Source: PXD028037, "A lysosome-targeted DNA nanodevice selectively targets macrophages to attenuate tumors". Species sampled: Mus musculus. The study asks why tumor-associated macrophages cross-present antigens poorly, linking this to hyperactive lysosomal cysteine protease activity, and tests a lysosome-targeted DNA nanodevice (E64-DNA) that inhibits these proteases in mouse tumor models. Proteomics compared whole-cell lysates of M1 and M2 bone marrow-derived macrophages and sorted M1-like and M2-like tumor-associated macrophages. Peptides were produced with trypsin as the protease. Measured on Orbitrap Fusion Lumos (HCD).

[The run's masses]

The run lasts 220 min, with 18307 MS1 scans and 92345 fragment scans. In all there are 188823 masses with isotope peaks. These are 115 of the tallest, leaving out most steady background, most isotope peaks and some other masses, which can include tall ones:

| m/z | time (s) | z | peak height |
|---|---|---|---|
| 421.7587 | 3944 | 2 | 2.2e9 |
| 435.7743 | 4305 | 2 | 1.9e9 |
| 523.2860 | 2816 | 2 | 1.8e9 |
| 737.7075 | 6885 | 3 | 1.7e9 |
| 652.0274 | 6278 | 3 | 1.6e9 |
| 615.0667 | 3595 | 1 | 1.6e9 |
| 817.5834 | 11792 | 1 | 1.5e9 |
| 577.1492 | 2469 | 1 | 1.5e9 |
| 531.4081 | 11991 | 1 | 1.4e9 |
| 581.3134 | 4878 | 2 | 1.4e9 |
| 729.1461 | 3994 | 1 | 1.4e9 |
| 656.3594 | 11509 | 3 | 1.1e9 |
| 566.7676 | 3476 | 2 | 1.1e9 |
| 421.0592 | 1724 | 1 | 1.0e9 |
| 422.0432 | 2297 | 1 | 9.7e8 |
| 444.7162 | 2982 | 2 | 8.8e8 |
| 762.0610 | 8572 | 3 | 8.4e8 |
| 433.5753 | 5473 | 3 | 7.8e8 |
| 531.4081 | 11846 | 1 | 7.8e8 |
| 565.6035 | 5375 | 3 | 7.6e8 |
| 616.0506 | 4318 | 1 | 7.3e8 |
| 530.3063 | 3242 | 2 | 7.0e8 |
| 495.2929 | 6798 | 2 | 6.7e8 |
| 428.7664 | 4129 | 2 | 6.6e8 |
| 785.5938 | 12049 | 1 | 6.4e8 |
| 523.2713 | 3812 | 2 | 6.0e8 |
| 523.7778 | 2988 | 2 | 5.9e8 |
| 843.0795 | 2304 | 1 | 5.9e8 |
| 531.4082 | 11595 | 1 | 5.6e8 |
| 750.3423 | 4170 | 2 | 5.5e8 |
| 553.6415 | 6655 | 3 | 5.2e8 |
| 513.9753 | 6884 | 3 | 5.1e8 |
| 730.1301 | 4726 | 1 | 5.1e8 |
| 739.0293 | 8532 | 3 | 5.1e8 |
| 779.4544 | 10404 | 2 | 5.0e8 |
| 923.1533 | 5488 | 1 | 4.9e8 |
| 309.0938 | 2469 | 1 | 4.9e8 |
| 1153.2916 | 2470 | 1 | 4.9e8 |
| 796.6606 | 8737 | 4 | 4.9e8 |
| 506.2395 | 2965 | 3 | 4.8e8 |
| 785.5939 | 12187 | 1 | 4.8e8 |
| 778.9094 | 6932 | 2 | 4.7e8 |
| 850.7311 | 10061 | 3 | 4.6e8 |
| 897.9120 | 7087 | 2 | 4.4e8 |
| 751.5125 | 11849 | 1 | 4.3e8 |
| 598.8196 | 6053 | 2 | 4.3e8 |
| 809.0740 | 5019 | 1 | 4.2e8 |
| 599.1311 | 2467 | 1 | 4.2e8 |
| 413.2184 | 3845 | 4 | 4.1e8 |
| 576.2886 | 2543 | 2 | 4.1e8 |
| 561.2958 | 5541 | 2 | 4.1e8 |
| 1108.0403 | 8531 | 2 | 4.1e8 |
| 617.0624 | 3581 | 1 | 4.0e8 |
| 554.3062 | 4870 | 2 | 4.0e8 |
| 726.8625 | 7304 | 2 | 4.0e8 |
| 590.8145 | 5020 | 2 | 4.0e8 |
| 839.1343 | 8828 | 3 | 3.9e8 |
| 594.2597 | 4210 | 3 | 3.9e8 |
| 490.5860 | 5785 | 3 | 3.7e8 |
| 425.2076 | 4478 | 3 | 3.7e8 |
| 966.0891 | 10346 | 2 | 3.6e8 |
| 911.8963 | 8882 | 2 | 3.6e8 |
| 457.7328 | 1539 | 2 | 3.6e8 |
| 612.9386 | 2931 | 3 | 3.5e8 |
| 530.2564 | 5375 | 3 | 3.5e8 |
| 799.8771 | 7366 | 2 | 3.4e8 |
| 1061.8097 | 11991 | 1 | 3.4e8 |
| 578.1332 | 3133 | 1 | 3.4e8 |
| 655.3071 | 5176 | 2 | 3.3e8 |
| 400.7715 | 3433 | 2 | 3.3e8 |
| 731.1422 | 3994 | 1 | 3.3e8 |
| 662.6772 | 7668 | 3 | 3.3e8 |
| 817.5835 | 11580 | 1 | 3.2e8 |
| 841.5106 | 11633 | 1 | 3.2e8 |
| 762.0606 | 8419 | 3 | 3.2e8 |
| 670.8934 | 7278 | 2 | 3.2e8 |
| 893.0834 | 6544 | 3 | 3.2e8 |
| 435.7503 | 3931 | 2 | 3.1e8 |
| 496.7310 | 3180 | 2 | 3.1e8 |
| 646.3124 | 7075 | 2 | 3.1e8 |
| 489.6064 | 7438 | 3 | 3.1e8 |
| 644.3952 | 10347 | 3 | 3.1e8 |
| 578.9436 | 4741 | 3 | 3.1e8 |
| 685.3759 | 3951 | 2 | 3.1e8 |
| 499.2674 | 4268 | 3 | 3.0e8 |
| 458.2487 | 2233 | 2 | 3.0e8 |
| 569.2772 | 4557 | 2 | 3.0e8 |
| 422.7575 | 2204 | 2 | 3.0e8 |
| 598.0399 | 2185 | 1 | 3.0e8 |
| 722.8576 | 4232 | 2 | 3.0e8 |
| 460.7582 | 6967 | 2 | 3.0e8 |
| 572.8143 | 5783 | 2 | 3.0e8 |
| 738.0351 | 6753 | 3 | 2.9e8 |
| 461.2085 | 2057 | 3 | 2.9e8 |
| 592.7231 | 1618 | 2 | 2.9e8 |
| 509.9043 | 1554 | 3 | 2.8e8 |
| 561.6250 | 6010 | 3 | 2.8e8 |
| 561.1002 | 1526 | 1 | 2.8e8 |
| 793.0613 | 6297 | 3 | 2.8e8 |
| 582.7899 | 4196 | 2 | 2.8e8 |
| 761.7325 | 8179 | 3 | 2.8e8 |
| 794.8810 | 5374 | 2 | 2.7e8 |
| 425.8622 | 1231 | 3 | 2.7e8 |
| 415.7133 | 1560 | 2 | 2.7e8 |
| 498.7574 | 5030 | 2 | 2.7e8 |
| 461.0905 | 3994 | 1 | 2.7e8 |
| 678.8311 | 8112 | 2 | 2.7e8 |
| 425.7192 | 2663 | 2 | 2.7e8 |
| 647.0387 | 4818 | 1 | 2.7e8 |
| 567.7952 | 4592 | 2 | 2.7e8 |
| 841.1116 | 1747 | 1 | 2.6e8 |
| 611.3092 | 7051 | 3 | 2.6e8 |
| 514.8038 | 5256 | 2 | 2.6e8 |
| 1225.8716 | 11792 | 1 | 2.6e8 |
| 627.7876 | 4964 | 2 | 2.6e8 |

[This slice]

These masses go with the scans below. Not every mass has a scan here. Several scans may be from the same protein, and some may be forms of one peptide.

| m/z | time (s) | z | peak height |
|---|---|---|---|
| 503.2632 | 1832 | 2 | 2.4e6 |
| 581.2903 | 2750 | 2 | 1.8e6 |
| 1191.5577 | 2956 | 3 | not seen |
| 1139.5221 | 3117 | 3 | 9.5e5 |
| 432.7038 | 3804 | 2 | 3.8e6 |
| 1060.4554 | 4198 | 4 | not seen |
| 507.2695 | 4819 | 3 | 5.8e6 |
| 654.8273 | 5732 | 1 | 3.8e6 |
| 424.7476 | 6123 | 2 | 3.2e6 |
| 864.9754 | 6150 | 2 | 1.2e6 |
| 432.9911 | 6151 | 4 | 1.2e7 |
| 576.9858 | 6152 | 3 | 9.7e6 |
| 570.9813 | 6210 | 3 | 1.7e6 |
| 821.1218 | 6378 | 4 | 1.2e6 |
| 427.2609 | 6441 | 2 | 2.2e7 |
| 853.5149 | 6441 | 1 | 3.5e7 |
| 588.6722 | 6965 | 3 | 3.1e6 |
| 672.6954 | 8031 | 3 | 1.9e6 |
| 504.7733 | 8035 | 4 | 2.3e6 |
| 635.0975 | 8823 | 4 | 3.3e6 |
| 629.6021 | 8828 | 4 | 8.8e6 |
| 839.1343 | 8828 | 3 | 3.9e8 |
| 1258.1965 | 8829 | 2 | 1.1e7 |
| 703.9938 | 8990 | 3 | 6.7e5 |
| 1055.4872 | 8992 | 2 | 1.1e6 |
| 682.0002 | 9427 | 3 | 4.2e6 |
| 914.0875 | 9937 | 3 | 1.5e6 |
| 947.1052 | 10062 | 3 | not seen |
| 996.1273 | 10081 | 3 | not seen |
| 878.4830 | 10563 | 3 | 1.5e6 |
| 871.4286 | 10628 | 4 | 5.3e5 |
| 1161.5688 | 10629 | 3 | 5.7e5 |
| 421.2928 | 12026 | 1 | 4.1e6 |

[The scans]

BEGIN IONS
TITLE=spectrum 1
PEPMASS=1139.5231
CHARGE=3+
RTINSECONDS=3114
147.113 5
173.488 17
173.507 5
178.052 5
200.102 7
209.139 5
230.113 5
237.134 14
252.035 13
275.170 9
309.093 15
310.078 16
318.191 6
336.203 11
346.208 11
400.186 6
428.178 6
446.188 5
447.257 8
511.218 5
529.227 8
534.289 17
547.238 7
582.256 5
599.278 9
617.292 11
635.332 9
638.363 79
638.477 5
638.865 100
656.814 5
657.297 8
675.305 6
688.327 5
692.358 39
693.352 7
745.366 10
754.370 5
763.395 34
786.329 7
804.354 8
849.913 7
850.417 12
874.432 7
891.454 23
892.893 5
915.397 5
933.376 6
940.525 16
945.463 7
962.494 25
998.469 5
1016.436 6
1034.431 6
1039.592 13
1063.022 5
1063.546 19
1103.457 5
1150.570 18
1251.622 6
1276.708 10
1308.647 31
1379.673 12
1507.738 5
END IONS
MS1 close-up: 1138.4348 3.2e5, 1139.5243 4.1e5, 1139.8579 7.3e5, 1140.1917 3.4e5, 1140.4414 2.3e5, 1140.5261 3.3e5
Match: GETSATQEETSTAQAGTSTAQAGTSTAQAGTSTAQK 99%
Labelled peaks: 147.113 y1; 200.102 int. AQ; 230.113 int. TQ; 275.170 y2; 346.208 y3; 428.178 b5-18; 446.188 b5; 447.257 y4; 529.227 b6-18; 534.289 y5; 547.238 b6; 635.332 y6; 675.305 b7; 692.358 y7; 745.366 y16-18^2+; 754.370 y16^2+; 763.395 y8; 786.329 b8-18; 874.432 y9-17; 891.454 y9; 933.376 b9; 945.463 y10-17; 962.494 y10; 998.469 y22^2+; 1034.431 b10; 1063.546 y11; 1103.457 b11-18; 1150.570 y12; 1251.622 y13; 1308.647 y14; 1379.673 y15; 1507.738 y16

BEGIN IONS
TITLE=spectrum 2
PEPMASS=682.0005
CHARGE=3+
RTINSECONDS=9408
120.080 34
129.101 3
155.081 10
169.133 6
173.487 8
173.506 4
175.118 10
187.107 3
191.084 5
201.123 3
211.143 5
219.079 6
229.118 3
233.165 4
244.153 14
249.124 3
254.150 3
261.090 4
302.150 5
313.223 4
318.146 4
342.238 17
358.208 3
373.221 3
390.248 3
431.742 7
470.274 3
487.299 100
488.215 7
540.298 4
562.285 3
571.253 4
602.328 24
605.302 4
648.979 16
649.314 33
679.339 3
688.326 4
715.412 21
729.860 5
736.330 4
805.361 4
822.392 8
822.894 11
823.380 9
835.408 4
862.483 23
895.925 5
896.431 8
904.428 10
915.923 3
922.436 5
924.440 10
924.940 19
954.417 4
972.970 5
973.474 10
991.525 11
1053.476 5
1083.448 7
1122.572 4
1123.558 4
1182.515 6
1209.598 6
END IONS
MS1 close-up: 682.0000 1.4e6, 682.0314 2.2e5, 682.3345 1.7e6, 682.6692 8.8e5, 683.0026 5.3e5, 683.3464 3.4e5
Match: VPGFGETFSMEFLDPSKR 99%
Labelled peaks: 120.080 imm. F; 155.081 int. PG; 169.133 a2; 175.118 y1; 191.084 int. SM-28; 201.123 int. LD-28; 219.079 int. SM; 229.118 int. LD; 244.153 y4^2+; 249.124 int. TF; 254.150 b3; 261.090 int. ME; 302.150 int. PGF; 358.208 y6^2+; 373.221 y3-17; 390.248 y3; 431.742 y7^2+; 470.274 y4-17; 487.299 y4; 488.215 int. PGFGE; 602.328 y5; 605.302 y10^2+; 648.979 y17^3+; 649.314 y17^3+ isotope; 688.326 b7; 715.412 y6; 822.392 y14^2+; 822.894 y14^2+ isotope; 835.408 b8; 862.483 y7; 895.925 y15^2+; 896.431 y15^2+ isotope; 904.428 b9-18; 915.923 y16-17^2+; 922.436 b9; 924.440 y16^2+; 924.940 y16^2+ isotope; 972.970 y17^2+; 973.474 y17^2+ isotope; 991.525 y8; 1053.476 b10; 1122.572 y9; 1182.515 b11; 1209.598 y10

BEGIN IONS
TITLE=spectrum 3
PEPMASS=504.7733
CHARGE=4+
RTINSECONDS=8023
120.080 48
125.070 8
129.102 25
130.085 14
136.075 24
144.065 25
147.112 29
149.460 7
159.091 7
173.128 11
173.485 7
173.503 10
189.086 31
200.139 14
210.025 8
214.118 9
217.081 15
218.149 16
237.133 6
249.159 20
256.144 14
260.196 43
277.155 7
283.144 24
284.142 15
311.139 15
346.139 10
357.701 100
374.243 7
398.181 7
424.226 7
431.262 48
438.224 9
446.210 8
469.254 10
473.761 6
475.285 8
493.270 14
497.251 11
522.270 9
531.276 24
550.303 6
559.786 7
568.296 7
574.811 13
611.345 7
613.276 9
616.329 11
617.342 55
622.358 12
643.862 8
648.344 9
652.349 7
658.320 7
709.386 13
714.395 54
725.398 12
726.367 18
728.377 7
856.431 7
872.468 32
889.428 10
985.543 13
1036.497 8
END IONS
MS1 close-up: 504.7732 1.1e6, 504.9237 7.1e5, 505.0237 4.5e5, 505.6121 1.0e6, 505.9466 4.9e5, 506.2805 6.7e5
Match: DKYIHAFVSLGAPWGGVAK 99%
Labelled peaks: 120.080 imm. F; 129.102 y1-18; 130.085 y1-17; 136.075 imm. Y; 147.112 y1; 159.091 imm. W; 200.139 y2-18; 214.118 int. GGV; 218.149 y2; 249.159 int. YI-28; 256.144 int. PW-28; 277.155 int. YI; 284.142 int. PW; 357.701 y7^2+; 374.243 y4; 398.181 int. PWGG; 431.262 y5; 438.224 b7^2+; 469.254 int. IHAF; 497.251 int. PWGGV; 522.270 b9-18^2+; 531.276 b9^2+; 616.329 b11^2+; 617.342 y6; 714.395 y7; 728.377 b6

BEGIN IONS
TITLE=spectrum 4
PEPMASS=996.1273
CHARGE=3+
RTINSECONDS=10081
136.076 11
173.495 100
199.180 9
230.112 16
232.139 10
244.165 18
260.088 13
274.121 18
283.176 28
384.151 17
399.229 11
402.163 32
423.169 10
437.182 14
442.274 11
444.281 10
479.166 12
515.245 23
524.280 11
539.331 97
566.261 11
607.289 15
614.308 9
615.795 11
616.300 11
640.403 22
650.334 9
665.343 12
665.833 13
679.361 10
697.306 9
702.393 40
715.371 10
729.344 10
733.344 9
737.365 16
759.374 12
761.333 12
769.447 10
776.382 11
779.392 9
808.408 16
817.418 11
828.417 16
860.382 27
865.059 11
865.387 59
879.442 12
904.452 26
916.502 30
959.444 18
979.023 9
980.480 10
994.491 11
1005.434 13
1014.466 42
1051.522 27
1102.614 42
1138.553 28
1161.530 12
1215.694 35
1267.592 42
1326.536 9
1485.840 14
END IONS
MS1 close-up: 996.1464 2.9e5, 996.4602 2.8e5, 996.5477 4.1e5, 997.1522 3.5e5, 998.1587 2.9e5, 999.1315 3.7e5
Match: SGDAAIVDMVPGKPMC[+57.0215]VESFSDYSPLGR with an M+1 precursor 65%
Labelled peaks: 136.076 imm. Y; 232.139 y2; 260.088 b3; 384.151 b5-18; 402.163 b5; 442.274 y4; 515.245 b6; 614.308 b7; 729.344 b8; 860.382 b9; 959.444 b10

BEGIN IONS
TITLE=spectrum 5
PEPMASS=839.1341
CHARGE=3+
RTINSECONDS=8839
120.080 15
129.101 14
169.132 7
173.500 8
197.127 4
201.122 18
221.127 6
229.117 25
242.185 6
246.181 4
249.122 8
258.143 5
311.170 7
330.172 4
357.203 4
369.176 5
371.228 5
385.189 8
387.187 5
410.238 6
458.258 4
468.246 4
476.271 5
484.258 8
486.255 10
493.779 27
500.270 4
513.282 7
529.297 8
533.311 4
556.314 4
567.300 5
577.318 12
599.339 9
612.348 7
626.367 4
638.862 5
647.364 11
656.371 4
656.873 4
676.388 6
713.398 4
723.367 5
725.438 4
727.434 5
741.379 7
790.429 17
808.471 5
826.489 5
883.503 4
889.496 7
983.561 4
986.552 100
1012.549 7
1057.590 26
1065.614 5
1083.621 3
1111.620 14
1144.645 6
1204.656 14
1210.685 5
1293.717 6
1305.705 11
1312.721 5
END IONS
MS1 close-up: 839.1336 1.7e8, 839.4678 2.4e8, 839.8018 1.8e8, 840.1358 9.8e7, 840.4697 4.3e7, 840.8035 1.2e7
Match: VETGVLKPGMVVTFAPVNVTTEVK 99%
Labelled peaks: 120.080 imm. F; 129.101 y1-18; 169.132 int. PV-28; 197.127 int. PV; 201.122 a2; 221.127 int. TF-28; 229.117 b2; 242.185 int. LK; 246.181 y2; 249.122 int. TF; 258.143 int. TGV; 311.170 int. PVN; 369.176 b4-18; 371.228 int. TGVL; 385.189 int. PGMV; 387.187 b4; 410.238 int. PVNV; 458.258 y4-18; 468.246 b5-18; 476.271 y4; 484.258 int. PGMVV; 486.255 b5; 493.779 y9^2+; 529.297 y10^2+; 556.314 b11^2+; 577.318 y5; 599.339 b6; 647.364 b13-18^2+; 656.371 b13^2+; 656.873 b13^2+ isotope; 676.388 y6; 727.434 b7; 790.429 y7; 889.496 y8; 986.552 y9; 1012.549 b10; 1057.590 y10; 1083.621 a11; 1111.620 b11; 1204.656 y11; 1210.685 b12; 1293.717 b13-18; 1305.705 y12

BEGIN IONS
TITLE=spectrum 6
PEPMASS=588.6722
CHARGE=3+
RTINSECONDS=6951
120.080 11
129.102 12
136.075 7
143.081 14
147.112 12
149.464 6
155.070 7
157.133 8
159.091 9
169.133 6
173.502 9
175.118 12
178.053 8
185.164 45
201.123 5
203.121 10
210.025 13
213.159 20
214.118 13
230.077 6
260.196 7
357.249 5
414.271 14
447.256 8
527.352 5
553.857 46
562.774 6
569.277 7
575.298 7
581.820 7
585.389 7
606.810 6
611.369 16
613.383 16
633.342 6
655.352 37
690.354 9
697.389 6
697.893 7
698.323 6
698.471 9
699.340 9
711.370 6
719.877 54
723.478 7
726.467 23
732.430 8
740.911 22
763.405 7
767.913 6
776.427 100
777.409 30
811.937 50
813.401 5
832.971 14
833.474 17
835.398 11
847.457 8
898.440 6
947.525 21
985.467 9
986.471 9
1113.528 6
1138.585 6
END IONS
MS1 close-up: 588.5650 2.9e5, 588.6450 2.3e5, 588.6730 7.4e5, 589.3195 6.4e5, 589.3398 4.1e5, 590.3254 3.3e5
Match: VLASGDN[+0.9840]NRIPVIGPLK 90% / VLASGDNN[+0.9840]RIPVIGPLK 10%
Same sequence; the site is what is uncertain.
Labelled peaks (first sequence): 129.102 y1-18; 147.112 y1; 185.164 a2; 213.159 b2; 260.196 y2; 357.249 y3; 414.271 y4; 527.352 y5; 553.857 y10^2+; 611.369 y11^2+; 697.389 y13^2+; 697.893 y13^2+ isotope; 723.478 y7; 740.911 y14^2+; 767.913 y15-17^2+; 776.427 y15^2+; 832.971 y16^2+; 833.474 y16^2+ isotope; 1138.585 b11

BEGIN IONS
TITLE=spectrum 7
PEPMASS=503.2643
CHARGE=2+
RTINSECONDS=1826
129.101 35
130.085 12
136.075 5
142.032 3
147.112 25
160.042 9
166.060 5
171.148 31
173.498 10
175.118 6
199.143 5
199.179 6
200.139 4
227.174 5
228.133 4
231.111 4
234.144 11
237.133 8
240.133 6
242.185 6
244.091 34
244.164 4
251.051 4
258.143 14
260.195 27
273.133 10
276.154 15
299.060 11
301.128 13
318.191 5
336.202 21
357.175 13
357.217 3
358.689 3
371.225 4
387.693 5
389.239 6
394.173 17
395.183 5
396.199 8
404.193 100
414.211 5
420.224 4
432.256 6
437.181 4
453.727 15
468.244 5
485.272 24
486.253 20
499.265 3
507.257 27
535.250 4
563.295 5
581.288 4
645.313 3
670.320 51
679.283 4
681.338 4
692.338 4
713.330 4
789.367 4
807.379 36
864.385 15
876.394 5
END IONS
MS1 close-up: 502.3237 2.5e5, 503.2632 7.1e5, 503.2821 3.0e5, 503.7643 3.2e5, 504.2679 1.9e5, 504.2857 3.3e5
Match: VVHYLC[+57.0215]SK 99%
Labelled peaks: 129.101 y1-18; 130.085 y1-17; 136.075 imm. Y; 147.112 y1; 171.148 a2; 199.143 b2; 234.144 y2; 237.133 int. VH; 273.133 int. HY-28; 301.128 int. HY; 318.191 b3-18; 336.202 b3; 394.173 y3; 404.193 y6^2+; 414.211 int. HYL; 437.181 int. YLC[+57.0215]; 453.727 y7^2+; 499.265 b4; 507.257 y4; 670.320 y5; 789.367 y6-18; 807.379 y6
Probable co-eluting peptide: AAGDEMGTVR [z=2] - 175.118 y1; 432.256 y4; 563.295 y5; 692.338 y6; 864.385 y8

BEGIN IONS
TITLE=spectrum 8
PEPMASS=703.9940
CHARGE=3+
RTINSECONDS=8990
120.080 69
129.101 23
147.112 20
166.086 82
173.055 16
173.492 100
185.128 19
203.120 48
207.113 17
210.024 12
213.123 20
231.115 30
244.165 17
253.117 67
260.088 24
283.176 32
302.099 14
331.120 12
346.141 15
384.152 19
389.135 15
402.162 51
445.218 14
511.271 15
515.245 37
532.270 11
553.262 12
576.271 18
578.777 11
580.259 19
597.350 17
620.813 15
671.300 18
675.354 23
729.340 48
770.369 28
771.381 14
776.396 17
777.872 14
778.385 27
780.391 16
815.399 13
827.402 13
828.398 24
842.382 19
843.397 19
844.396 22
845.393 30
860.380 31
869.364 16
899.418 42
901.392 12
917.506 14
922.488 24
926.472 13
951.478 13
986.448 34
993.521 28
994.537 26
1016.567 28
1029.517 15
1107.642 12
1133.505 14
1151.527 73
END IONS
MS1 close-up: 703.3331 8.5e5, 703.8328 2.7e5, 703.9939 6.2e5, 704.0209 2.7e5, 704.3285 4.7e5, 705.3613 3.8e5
Match: SGDAAIVDMVPGKPMC[+57.0215]VESF 99%
Labelled peaks: 120.080 imm. F; 166.086 y1; 253.117 y2; 260.088 b3; 283.176 int. PGK; 331.120 b4; 346.141 int. VDM; 384.152 b5-18; 402.162 b5; 511.271 int. PGKPM; 515.245 b6; 576.271 y10^2+; 671.300 int. PGKPMC[+57.0215]; 729.340 b8; 842.382 b9-18; 860.380 b9; 869.364 y7; 1133.505 y10-18; 1151.527 y10

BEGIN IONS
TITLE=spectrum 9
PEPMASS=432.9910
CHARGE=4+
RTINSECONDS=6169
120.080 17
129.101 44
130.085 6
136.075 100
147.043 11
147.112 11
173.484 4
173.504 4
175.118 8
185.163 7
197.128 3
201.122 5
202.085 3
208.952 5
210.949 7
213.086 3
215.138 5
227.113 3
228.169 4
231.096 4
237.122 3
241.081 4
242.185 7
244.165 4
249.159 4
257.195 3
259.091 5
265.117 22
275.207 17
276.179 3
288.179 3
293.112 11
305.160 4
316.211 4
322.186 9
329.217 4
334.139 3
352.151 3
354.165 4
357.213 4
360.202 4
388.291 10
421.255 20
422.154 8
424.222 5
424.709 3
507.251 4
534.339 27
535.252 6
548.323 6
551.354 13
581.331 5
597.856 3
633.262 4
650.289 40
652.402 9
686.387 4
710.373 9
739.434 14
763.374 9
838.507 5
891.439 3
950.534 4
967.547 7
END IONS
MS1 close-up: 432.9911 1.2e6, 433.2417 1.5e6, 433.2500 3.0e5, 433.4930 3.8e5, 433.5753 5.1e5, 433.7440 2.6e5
Match: YEEIVKEVSTYIKK 99%
Labelled peaks: 129.101 y1-18; 130.085 y1-17; 136.075 imm. Y; 147.112 y1; 228.169 int. VK; 231.096 int. EE-28; 241.081 int. EE-18; 242.185 int. IK; 257.195 y2-18; 259.091 int. EE; 265.117 a2; 275.207 y2; 276.179 y4^2+; 293.112 b2; 334.139 int. STY-18; 352.151 int. STY; 357.213 int. VKE; 388.291 y3; 422.154 b3; 548.323 y9^2+; 551.354 y4; 597.856 y10^2+; 652.402 y5; 739.434 y6; 838.507 y7; 891.439 b7; 967.547 y8

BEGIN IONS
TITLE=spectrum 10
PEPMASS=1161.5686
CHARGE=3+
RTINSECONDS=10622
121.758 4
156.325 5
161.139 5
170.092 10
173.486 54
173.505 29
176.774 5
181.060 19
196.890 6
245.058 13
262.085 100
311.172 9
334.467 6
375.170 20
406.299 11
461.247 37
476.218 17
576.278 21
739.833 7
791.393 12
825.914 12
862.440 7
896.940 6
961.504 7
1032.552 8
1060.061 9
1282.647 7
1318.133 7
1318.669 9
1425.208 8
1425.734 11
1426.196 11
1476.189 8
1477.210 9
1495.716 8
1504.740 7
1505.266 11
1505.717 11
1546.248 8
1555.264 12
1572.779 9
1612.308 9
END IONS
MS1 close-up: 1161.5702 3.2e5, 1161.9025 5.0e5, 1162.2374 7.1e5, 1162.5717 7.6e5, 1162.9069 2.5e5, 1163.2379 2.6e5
Match: NM[+15.9949]ITGTSQADC[+57.0215]AVLIVAAGVGEFEAGISKN[+0.9840]GQTR 90%
Labelled peaks: 245.058 b2-17; 262.085 b2; 311.172 b3-64; 375.170 b3; 461.247 y4; 476.218 b4; 576.278 y5; 791.393 y7; 825.914 y16^2+; 896.940 y18^2+; 961.504 y9; 1032.552 y10; 1425.208 y28^2+; 1495.716 y30-17^2+; 1546.248 y31-17^2+

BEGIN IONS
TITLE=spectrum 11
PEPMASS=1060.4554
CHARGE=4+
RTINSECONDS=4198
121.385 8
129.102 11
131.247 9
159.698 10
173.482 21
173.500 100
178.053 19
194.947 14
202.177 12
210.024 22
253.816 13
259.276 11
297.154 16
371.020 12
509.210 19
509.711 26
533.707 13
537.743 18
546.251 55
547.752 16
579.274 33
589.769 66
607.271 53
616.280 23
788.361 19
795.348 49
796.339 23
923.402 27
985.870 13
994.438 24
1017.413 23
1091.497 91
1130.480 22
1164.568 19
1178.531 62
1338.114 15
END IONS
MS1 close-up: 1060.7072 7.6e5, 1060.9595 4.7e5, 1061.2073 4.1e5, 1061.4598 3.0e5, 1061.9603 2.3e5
Match: NQEKESDDALTVNEETSEESHQMEGSGVSPAQTDSTSER 60%
Labelled peaks: 297.154 int. PAQ; 509.210 b9^2+; 537.743 y10-17^2+; 546.251 y10^2+; 579.274 y5; 589.769 y11^2+; 607.271 b11-18^2+; 616.280 b11^2+; 795.348 y7; 923.402 y8; 994.438 y9; 1017.413 b9; 1091.497 y10; 1178.531 y11

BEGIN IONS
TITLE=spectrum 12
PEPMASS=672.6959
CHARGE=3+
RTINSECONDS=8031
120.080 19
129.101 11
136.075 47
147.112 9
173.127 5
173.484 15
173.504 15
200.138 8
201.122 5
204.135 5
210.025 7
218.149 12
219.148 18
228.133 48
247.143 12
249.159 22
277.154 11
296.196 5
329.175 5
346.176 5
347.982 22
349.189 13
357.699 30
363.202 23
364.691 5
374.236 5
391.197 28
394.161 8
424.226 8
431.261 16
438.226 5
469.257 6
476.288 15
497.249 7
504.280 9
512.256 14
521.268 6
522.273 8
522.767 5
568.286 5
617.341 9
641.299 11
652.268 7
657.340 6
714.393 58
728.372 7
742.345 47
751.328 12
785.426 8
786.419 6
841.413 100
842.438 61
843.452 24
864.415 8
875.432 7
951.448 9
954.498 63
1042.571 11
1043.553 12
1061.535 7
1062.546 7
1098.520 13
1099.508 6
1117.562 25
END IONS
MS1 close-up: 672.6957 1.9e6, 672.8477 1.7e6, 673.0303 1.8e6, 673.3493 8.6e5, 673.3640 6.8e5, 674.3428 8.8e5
The same neutral mass as scan 3, at another charge and at about the same time. Shared peaks include that scan's b7^2+, y1, y2, y4, y5, y6, y7 and y7^2+.
Match: DKYIHAFVSLGAPWGGVAK 99%
Labelled peaks: 120.080 imm. F; 129.101 y1-18; 136.075 imm. Y; 147.112 y1; 200.138 y2-18; 201.122 y2-17; 218.149 y2; 219.148 int. FV-28; 228.133 int. GVA; 247.143 int. FV; 249.159 int. YI-28; 277.154 int. YI; 329.175 b5^2+; 349.189 y7-17^2+; 357.699 y7^2+; 364.691 b6^2+; 374.236 y4; 431.261 y5; 438.226 b7^2+; 469.257 int. IHAF; 497.249 int. PWGGV; 522.273 b9-18^2+; 522.767 b9-17^2+; 568.286 int. PWGGVA; 617.341 y6; 657.340 b5; 714.393 y7; 728.372 b6; 785.426 y8; 841.413 b16-18^2+; 842.438 y9; 875.432 b7; 1042.571 y11; 1061.535 b9; 1062.546 b9 isotope

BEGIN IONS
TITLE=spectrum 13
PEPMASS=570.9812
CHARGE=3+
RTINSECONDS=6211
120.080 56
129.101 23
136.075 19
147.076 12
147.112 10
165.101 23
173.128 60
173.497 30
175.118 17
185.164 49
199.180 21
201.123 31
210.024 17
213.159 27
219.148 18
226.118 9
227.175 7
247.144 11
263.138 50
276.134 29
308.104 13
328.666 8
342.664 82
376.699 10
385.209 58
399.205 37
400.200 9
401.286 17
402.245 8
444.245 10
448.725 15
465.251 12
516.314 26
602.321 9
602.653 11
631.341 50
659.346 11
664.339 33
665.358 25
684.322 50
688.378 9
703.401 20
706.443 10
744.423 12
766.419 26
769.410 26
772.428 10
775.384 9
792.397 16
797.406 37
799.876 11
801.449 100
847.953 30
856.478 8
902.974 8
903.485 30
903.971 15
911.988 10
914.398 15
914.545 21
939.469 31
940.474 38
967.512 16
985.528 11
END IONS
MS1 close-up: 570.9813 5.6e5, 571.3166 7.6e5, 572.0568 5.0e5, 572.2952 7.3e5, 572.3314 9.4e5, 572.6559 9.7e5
Match: FRHENIIGIN[+0.9840]DIIR 99%
Labelled peaks: 120.080 imm. F; 175.118 y1; 342.664 b5^2+; 399.205 b6^2+; 401.286 y3; 516.314 y4; 631.341 y5; 684.322 b5; 744.423 y6; 769.410 a6; 797.406 b6; 801.449 y7; 967.512 b8

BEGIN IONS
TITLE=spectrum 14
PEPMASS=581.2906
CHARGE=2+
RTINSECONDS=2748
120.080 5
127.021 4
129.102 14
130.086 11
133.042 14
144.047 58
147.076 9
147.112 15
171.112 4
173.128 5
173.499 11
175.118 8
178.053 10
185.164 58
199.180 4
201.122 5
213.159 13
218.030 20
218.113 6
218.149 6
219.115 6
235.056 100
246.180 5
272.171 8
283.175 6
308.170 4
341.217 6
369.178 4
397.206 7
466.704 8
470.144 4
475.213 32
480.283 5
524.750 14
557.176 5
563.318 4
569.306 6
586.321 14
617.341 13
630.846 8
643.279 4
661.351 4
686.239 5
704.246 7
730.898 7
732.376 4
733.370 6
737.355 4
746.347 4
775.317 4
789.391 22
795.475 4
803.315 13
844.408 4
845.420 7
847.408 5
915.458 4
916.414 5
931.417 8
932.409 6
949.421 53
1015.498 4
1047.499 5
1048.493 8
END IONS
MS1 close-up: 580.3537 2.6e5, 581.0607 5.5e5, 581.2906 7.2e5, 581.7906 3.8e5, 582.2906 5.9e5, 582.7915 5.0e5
Match: LVC[+57.0215]GDHSFVK 99%
Labelled peaks: 120.080 imm. F; 129.102 y1-18; 130.086 y1-17; 133.042 imm. C(cam); 147.112 y1; 185.164 a2; 213.159 b2; 246.180 y2; 466.704 y8-17^2+; 470.144 int. C[+57.0215]GDH; 475.213 y8^2+; 480.283 y4; 524.750 y9^2+; 617.341 y5; 732.376 y6; 789.391 y7; 916.414 b8; 931.417 y8-18; 932.409 y8-17; 949.421 y8; 1048.493 y9

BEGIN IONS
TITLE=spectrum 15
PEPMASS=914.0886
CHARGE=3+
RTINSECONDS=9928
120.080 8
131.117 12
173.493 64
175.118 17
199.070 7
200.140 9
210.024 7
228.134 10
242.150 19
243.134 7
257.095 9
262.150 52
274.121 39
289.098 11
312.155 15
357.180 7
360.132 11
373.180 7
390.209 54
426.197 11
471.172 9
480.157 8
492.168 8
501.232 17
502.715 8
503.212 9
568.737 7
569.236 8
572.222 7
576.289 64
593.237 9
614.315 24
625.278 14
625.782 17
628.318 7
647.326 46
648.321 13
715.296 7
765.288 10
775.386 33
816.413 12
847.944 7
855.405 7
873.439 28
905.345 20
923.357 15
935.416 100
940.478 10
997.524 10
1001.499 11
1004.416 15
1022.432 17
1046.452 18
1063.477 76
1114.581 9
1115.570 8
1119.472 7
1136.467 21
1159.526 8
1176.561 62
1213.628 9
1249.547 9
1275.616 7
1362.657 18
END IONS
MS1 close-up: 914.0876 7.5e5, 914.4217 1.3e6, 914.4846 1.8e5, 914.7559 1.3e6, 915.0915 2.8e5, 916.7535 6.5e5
Match: IC[+57.0215]FGDGDGTVNLESVLQC[+57.0215]QAWQSR 99%
Labelled peaks: 120.080 imm. F; 175.118 y1; 200.140 int. NL-28; 228.134 int. NL; 242.150 int. LQ; 243.134 int. LE; 262.150 y2; 274.121 b2; 289.098 int. QC[+57.0215]; 357.180 int. NLE; 360.132 int. C[+57.0215]QA; 373.180 y3-17; 390.209 y3; 480.157 int. C[+57.0215]FGD; 576.289 y4; 593.237 b5; 647.326 y5; 765.288 b7; 775.386 y6; 905.345 b9-18; 923.357 b9; 935.416 y7; 1004.416 b10-18; 1022.432 b10; 1046.452 y8-17; 1063.477 y8; 1136.467 b11; 1159.526 y9-17; 1176.561 y9; 1249.547 b12; 1275.616 y10; 1362.657 y11

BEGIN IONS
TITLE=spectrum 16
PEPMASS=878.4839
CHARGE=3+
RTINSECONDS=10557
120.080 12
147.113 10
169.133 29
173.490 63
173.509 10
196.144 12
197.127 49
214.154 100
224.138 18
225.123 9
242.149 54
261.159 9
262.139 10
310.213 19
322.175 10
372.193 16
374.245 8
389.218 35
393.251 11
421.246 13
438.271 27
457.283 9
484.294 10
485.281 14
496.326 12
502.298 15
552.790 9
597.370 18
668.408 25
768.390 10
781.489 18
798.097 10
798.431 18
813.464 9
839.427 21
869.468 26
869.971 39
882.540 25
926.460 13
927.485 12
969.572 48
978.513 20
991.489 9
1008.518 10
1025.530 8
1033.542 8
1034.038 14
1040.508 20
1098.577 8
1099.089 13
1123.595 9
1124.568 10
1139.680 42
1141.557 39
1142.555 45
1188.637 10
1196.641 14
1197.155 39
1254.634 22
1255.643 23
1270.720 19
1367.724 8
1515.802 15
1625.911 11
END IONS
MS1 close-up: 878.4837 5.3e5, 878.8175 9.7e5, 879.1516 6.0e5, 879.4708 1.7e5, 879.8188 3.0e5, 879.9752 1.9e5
Match: QIPVLQTN[+0.9840]NGPSLMGLSTIATHLVK 50% / QIPVLQTNN[+0.9840]GPSLMGLSTIATHLVK 45%
Same sequence; the site is what is uncertain.
Labelled peaks (first sequence): 147.113 y1; 169.133 int. PV-28; 197.127 int. PV; 214.154 a2; 224.138 b2-18; 225.123 b2-17; 242.149 b2; 310.213 int. IPV; 322.175 b3-17; 421.246 b4-17; 438.271 b4; 485.281 y9^2+; 496.326 y4; 597.370 y5; 668.408 y6; 781.489 y7; 798.097 y23^3+; 798.431 y23^3+ isotope; 869.971 y17^2+; 882.540 y8; 927.485 y18^2+; 969.572 y9; 1033.542 y20-17^2+; 1034.038 y20-17^2+ isotope; 1098.577 y21^2+; 1139.680 y11; 1196.641 y23^2+; 1270.720 y12

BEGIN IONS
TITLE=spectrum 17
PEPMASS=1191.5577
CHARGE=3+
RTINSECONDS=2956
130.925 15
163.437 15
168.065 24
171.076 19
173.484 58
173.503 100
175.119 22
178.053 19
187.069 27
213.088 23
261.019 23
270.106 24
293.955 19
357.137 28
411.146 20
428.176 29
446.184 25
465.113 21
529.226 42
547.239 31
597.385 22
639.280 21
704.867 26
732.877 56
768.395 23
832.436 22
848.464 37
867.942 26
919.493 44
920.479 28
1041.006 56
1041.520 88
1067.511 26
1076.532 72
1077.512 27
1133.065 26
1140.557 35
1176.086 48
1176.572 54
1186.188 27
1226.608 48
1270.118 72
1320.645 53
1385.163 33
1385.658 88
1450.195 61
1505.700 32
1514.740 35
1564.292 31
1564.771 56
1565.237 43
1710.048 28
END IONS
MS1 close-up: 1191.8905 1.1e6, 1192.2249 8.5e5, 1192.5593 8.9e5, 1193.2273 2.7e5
Against scan 1, this peptide measures about 156.10 Da heavier. Shared peaks include that scan's b5 and b6. Shifted by that mass, divided by the ion's charge: scan 1's y7 to 848.464 (y8 here), y8 to 919.493 (y9 here), y16^2+ to 832.436 (y17^2+ here), y22^2+ to 1076.532 (y23^2+ here).
Match: GETSATQEETSTAQAGTSTAQAGTSTAQAGTSTAQKR 99%
Labelled peaks: 175.119 y1; 187.069 b2; 270.106 b3-18; 357.137 b4-18; 428.176 b5-18; 446.184 b5; 529.226 b6-18; 547.239 b6; 732.877 y15^2+; 768.395 y16^2+; 832.436 y17^2+; 848.464 y8; 867.942 y18^2+; 919.493 y9; 1041.006 y22^2+; 1067.511 y23-18^2+; 1076.532 y23^2+; 1140.557 y24^2+; 1176.086 y25^2+; 1226.608 y26^2+; 1270.118 y27^2+; 1320.645 y28^2+; 1385.163 y29^2+; 1385.658 y29^2+ isotope

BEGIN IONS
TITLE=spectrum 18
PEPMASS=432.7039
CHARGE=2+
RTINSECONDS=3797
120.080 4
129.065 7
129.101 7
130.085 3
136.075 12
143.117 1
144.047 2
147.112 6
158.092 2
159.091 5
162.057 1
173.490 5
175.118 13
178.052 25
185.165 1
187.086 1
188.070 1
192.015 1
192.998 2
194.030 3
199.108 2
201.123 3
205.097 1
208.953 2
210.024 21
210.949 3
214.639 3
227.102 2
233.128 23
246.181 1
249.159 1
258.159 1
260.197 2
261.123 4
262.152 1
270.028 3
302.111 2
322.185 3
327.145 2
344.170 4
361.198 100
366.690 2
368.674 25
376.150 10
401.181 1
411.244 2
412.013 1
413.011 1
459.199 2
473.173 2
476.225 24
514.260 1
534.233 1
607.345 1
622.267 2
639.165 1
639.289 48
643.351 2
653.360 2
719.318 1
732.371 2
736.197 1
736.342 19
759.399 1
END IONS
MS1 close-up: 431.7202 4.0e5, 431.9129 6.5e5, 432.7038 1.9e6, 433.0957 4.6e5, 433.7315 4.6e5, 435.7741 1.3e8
Match: GAPYDWR 99%
Labelled peaks: 129.065 b2; 136.075 imm. Y; 158.092 y1-17; 159.091 imm. W; 175.118 y1; 233.128 int. PY-28; 261.123 int. PY; 302.111 int. DW; 344.170 y2-17; 361.198 y2; 368.674 y5^2+; 376.150 int. PYD; 459.199 y3-17; 476.225 y3; 622.267 y4-17; 639.289 y4; 719.318 y5-17; 736.342 y5

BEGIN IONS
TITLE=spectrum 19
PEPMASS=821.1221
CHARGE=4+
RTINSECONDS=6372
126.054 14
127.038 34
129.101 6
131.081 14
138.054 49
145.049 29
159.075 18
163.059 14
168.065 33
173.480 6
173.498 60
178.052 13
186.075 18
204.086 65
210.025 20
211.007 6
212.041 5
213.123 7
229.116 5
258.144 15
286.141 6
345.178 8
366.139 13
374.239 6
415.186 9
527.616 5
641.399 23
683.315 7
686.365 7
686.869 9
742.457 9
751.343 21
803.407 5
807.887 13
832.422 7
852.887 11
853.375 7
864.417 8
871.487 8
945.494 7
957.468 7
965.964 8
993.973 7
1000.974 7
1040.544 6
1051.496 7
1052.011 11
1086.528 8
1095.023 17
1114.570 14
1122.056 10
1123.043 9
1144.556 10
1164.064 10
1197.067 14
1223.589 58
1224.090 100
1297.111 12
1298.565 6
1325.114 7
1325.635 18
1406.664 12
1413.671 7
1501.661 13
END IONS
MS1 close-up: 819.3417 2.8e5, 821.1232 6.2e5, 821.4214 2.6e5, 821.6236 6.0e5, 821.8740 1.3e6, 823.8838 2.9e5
Match: SAVSTSWLLPYNHTWSHEK, glycosylated (about 1038 Da of glycan, composition uncertain) 90%
Labelled peaks: 129.101 y1-18; 131.081 a2; 138.054 oxonium HexNAc fragment; 159.075 b2; 168.065 oxonium HexNAc-2H2O; 186.075 oxonium HexNAc-H2O; 204.086 oxonium HexNAc; 258.144 b3; 345.178 b4; 366.139 oxonium HexHexNAc; 832.422 b8; 945.494 b9; 1122.056 Y0^2+; 1223.589 Y1^2+; 1224.090 Y1^2+ isotope; 1298.565 y10; 1325.114 Y2^2+

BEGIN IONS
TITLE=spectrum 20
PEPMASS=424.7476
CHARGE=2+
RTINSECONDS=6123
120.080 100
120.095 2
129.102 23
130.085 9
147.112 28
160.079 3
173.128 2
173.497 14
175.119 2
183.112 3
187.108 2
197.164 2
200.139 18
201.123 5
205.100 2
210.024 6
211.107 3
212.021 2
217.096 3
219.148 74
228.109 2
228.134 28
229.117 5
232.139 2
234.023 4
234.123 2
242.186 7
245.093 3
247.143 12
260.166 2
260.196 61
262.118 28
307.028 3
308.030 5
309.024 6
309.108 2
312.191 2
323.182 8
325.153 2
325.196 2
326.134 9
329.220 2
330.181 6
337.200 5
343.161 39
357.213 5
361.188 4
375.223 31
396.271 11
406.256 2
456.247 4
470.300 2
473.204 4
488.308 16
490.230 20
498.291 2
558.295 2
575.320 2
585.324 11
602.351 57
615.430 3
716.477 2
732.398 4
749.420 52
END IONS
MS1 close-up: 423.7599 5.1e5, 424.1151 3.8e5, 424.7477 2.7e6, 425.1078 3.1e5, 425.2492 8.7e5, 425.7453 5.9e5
Match: VFNIDLK 99%
Labelled peaks: 120.080 imm. F; 129.102 y1-18; 130.085 y1-17; 147.112 y1; 200.139 int. NI-28; 201.123 int. ID-28; 219.148 a2; 228.134 int. NI; 229.117 int. ID; 234.123 int. FN-28; 242.186 y2-18; 247.143 b2; 260.196 y2; 262.118 int. FN; 343.161 int. NID; 357.213 y3-18; 361.188 b3; 375.223 y3; 456.247 int. NIDL; 470.300 y4-18; 488.308 y4; 490.230 int. FNID; 585.324 y5-17; 602.351 y5; 732.398 y6-17; 749.420 y6

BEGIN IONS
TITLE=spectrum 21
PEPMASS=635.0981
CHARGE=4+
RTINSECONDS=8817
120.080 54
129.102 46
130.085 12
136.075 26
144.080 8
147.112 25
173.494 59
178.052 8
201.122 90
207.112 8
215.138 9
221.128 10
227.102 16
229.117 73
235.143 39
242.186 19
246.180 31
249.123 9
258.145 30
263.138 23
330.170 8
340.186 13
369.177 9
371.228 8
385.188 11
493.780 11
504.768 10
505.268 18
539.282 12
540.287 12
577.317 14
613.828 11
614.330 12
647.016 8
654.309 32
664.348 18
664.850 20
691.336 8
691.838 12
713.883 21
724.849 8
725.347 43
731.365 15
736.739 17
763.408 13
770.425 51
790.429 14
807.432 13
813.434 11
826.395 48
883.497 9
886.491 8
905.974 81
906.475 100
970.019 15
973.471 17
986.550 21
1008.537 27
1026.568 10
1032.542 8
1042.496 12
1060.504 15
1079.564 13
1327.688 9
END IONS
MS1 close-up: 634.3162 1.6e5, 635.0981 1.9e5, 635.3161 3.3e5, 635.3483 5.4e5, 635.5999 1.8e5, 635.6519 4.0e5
Match: not identified

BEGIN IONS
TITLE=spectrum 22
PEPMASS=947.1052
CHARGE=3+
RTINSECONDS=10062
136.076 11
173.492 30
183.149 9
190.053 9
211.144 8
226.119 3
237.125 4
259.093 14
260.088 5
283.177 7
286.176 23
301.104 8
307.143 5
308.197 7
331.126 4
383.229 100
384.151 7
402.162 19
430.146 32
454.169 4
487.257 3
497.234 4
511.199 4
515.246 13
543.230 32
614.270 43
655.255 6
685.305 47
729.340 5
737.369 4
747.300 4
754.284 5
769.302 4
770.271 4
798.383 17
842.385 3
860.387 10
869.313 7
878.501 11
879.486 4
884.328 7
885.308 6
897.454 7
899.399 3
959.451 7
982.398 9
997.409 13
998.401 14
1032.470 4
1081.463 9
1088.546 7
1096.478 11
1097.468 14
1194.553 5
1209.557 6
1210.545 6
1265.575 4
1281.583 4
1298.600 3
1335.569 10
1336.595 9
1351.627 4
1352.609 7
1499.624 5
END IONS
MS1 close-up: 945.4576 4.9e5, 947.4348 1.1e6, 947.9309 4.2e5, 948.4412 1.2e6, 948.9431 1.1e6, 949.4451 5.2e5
Against scan 8, this peptide measures about 729.33 Da heavier. Recurring here: that scan's b3, b4, b5, b6, b8 and b9.
Match: SGDAAIVDMVPGKPMC[+57.0215]VESFSDYPPLG 90%
Labelled peaks: 136.076 imm. Y; 260.088 b3; 283.177 int. PGK; 286.176 y3; 308.197 int. PPL; 331.126 b4; 383.229 y4; 384.151 b5-18; 402.162 b5; 497.234 b6-18; 515.246 b6; 729.340 b8; 860.387 b9; 959.451 b10

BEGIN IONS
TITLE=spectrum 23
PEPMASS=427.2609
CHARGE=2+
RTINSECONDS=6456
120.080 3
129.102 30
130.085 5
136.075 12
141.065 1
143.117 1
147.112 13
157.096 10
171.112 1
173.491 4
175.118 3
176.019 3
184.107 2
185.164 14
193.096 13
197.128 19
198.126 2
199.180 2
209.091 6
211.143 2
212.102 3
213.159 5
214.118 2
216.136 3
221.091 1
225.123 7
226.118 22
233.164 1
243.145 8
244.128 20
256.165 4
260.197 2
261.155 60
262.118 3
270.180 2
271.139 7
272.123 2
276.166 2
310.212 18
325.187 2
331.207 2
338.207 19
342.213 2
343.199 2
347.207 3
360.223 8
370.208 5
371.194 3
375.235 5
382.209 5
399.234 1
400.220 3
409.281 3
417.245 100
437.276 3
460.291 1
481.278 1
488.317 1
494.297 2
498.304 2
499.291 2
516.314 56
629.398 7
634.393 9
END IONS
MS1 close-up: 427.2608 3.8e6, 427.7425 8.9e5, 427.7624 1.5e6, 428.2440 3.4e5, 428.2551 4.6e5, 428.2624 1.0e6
Match: [-17.0265]-QLIVGVNK 98%
Labelled peaks: 129.102 y1-18; 130.085 y1-17; 147.112 y1; 157.096 int. VG; 185.164 int. IV-28; 197.128 a2; 213.159 int. IV; 214.118 int. VN; 225.123 b2; 243.145 y2-18; 244.128 y2-17; 256.165 int. VGV; 261.155 y2; 270.180 int. IVG; 271.139 int. GVN; 310.212 a3; 338.207 b3; 342.213 y3-18; 343.199 y3-17; 360.223 y3; 370.208 int. VGVN; 399.234 y4-18; 400.220 y4-17; 409.281 a4; 417.245 y4; 437.276 b4; 494.297 b5; 499.291 y5-17; 516.314 y5; 629.398 y6

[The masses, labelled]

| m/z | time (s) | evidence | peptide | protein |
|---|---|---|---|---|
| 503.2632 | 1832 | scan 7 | VVHYLC[+57.0215]SK | Pla2g15 |
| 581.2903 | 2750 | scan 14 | LVC[+57.0215]GDHSFVK | Ifi211 (or a close relative) |
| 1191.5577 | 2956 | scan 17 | GETSATQEETSTAQAGTSTAQAGTSTAQAGTSTAQKR | Ifi211 |
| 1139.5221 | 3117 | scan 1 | GETSATQEETSTAQAGTSTAQAGTSTAQAGTSTAQK | Ifi211 |
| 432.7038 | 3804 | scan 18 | GAPYDWR | Pla2g15 |
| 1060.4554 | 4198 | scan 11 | NQEKESDDALTVNEETSEESHQMEGSGVSPAQTDSTSER (uncertain) | Ppp4r2, if the peptide is right |
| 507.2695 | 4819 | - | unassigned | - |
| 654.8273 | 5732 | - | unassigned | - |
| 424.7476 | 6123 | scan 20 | VFNIDLK | Ifi211 (or a close relative) |
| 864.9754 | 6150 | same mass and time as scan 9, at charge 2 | YEEIVKEVSTYIKK | Eef1a1 |
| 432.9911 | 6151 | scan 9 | YEEIVKEVSTYIKK | Eef1a1 |
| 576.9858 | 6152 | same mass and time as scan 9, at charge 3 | YEEIVKEVSTYIKK | Eef1a1 |
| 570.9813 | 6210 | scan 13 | FRHENIIGIN[+0.9840]DIIR | Mapk1 |
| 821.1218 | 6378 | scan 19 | SAVSTSWLLPYNHTWSHEK carrying about 1038 Da of N-glycan of unsettled composition | Pla2g15 |
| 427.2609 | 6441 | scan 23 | [-17.0265]-QLIVGVNK | Eef1a1 (or a close relative) |
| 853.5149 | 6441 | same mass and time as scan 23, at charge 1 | [-17.0265]-QLIVGVNK | Eef1a1 (or a close relative) |
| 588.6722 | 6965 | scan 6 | VLASGDN[+0.9840]NRIPVIGPLK (site uncertain) | Pla2g15 |
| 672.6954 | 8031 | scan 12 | DKYIHAFVSLGAPWGGVAK | Pla2g15 |
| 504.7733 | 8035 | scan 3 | DKYIHAFVSLGAPWGGVAK | Pla2g15 |
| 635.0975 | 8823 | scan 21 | unassigned | - |
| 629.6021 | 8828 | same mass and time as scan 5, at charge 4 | VETGVLKPGMVVTFAPVNVTTEVK | Eef1a1 |
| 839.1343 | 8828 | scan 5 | VETGVLKPGMVVTFAPVNVTTEVK | Eef1a1 |
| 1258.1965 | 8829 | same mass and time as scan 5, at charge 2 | VETGVLKPGMVVTFAPVNVTTEVK | Eef1a1 |
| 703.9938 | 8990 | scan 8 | SGDAAIVDMVPGKPMC[+57.0215]VESF | Eef1a1 |
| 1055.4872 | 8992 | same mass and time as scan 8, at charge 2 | SGDAAIVDMVPGKPMC[+57.0215]VESF | Eef1a1 |
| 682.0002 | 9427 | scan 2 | VPGFGETFSMEFLDPSKR | Pla2g15 |
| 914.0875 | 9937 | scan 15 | IC[+57.0215]FGDGDGTVNLESVLQC[+57.0215]QAWQSR | Pla2g15 |
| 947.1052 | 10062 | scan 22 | SGDAAIVDMVPGKPMC[+57.0215]VESFSDYPPLG | Eef1a1 |
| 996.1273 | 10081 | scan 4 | SGDAAIVDMVPGKPMC[+57.0215]VESFSDYSPLGR with an M+1 precursor (uncertain) | a variant or close relative of Eef1a1, if the peptide is right |
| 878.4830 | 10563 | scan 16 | QIPVLQTN[+0.9840]NGPSLMGLSTIATHLVK (site uncertain) | Eef1e1 |
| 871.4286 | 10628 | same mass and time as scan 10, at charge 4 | NM[+15.9949]ITGTSQADC[+57.0215]AVLIVAAGVGEFEAGISKN[+0.9840]GQTR | Eef1a1 (or a close relative) |
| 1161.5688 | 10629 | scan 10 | NM[+15.9949]ITGTSQADC[+57.0215]AVLIVAAGVGEFEAGISKN[+0.9840]GQTR | Eef1a1 (or a close relative) |
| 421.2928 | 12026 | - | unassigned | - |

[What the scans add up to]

- Scans 1, 14, 17 and 20: 4 peptides of Interferon-activable protein 211 (Ifi211, P0DOV1). These scans cover residues 120-156, 268-274 and 402-411 of its 425 residues. 2 of the peptides could also come from a close relative.
- Scans 2, 3, 6, 7, 12, 15, 18 and 19: 7 peptides of Lysosomal phospholipase A and acyltransferase (Pla2g15, Q8VEB4). These scans cover residues 60-67, 115-132, 158-164, 217-235, 239-255, 262-280 and 354-377 of its 412 residues.
- Scans 5, 8, 9, 10, 22 and 23: 6 peptides of Elongation factor 1-alpha 1 (Eef1a1, P10126). These scans cover residues 101-134, 147-154, 167-180, 267-290 and 396-422 of its 462 residues. 2 of the peptides could also come from a close relative. Scan 4 may belong here too.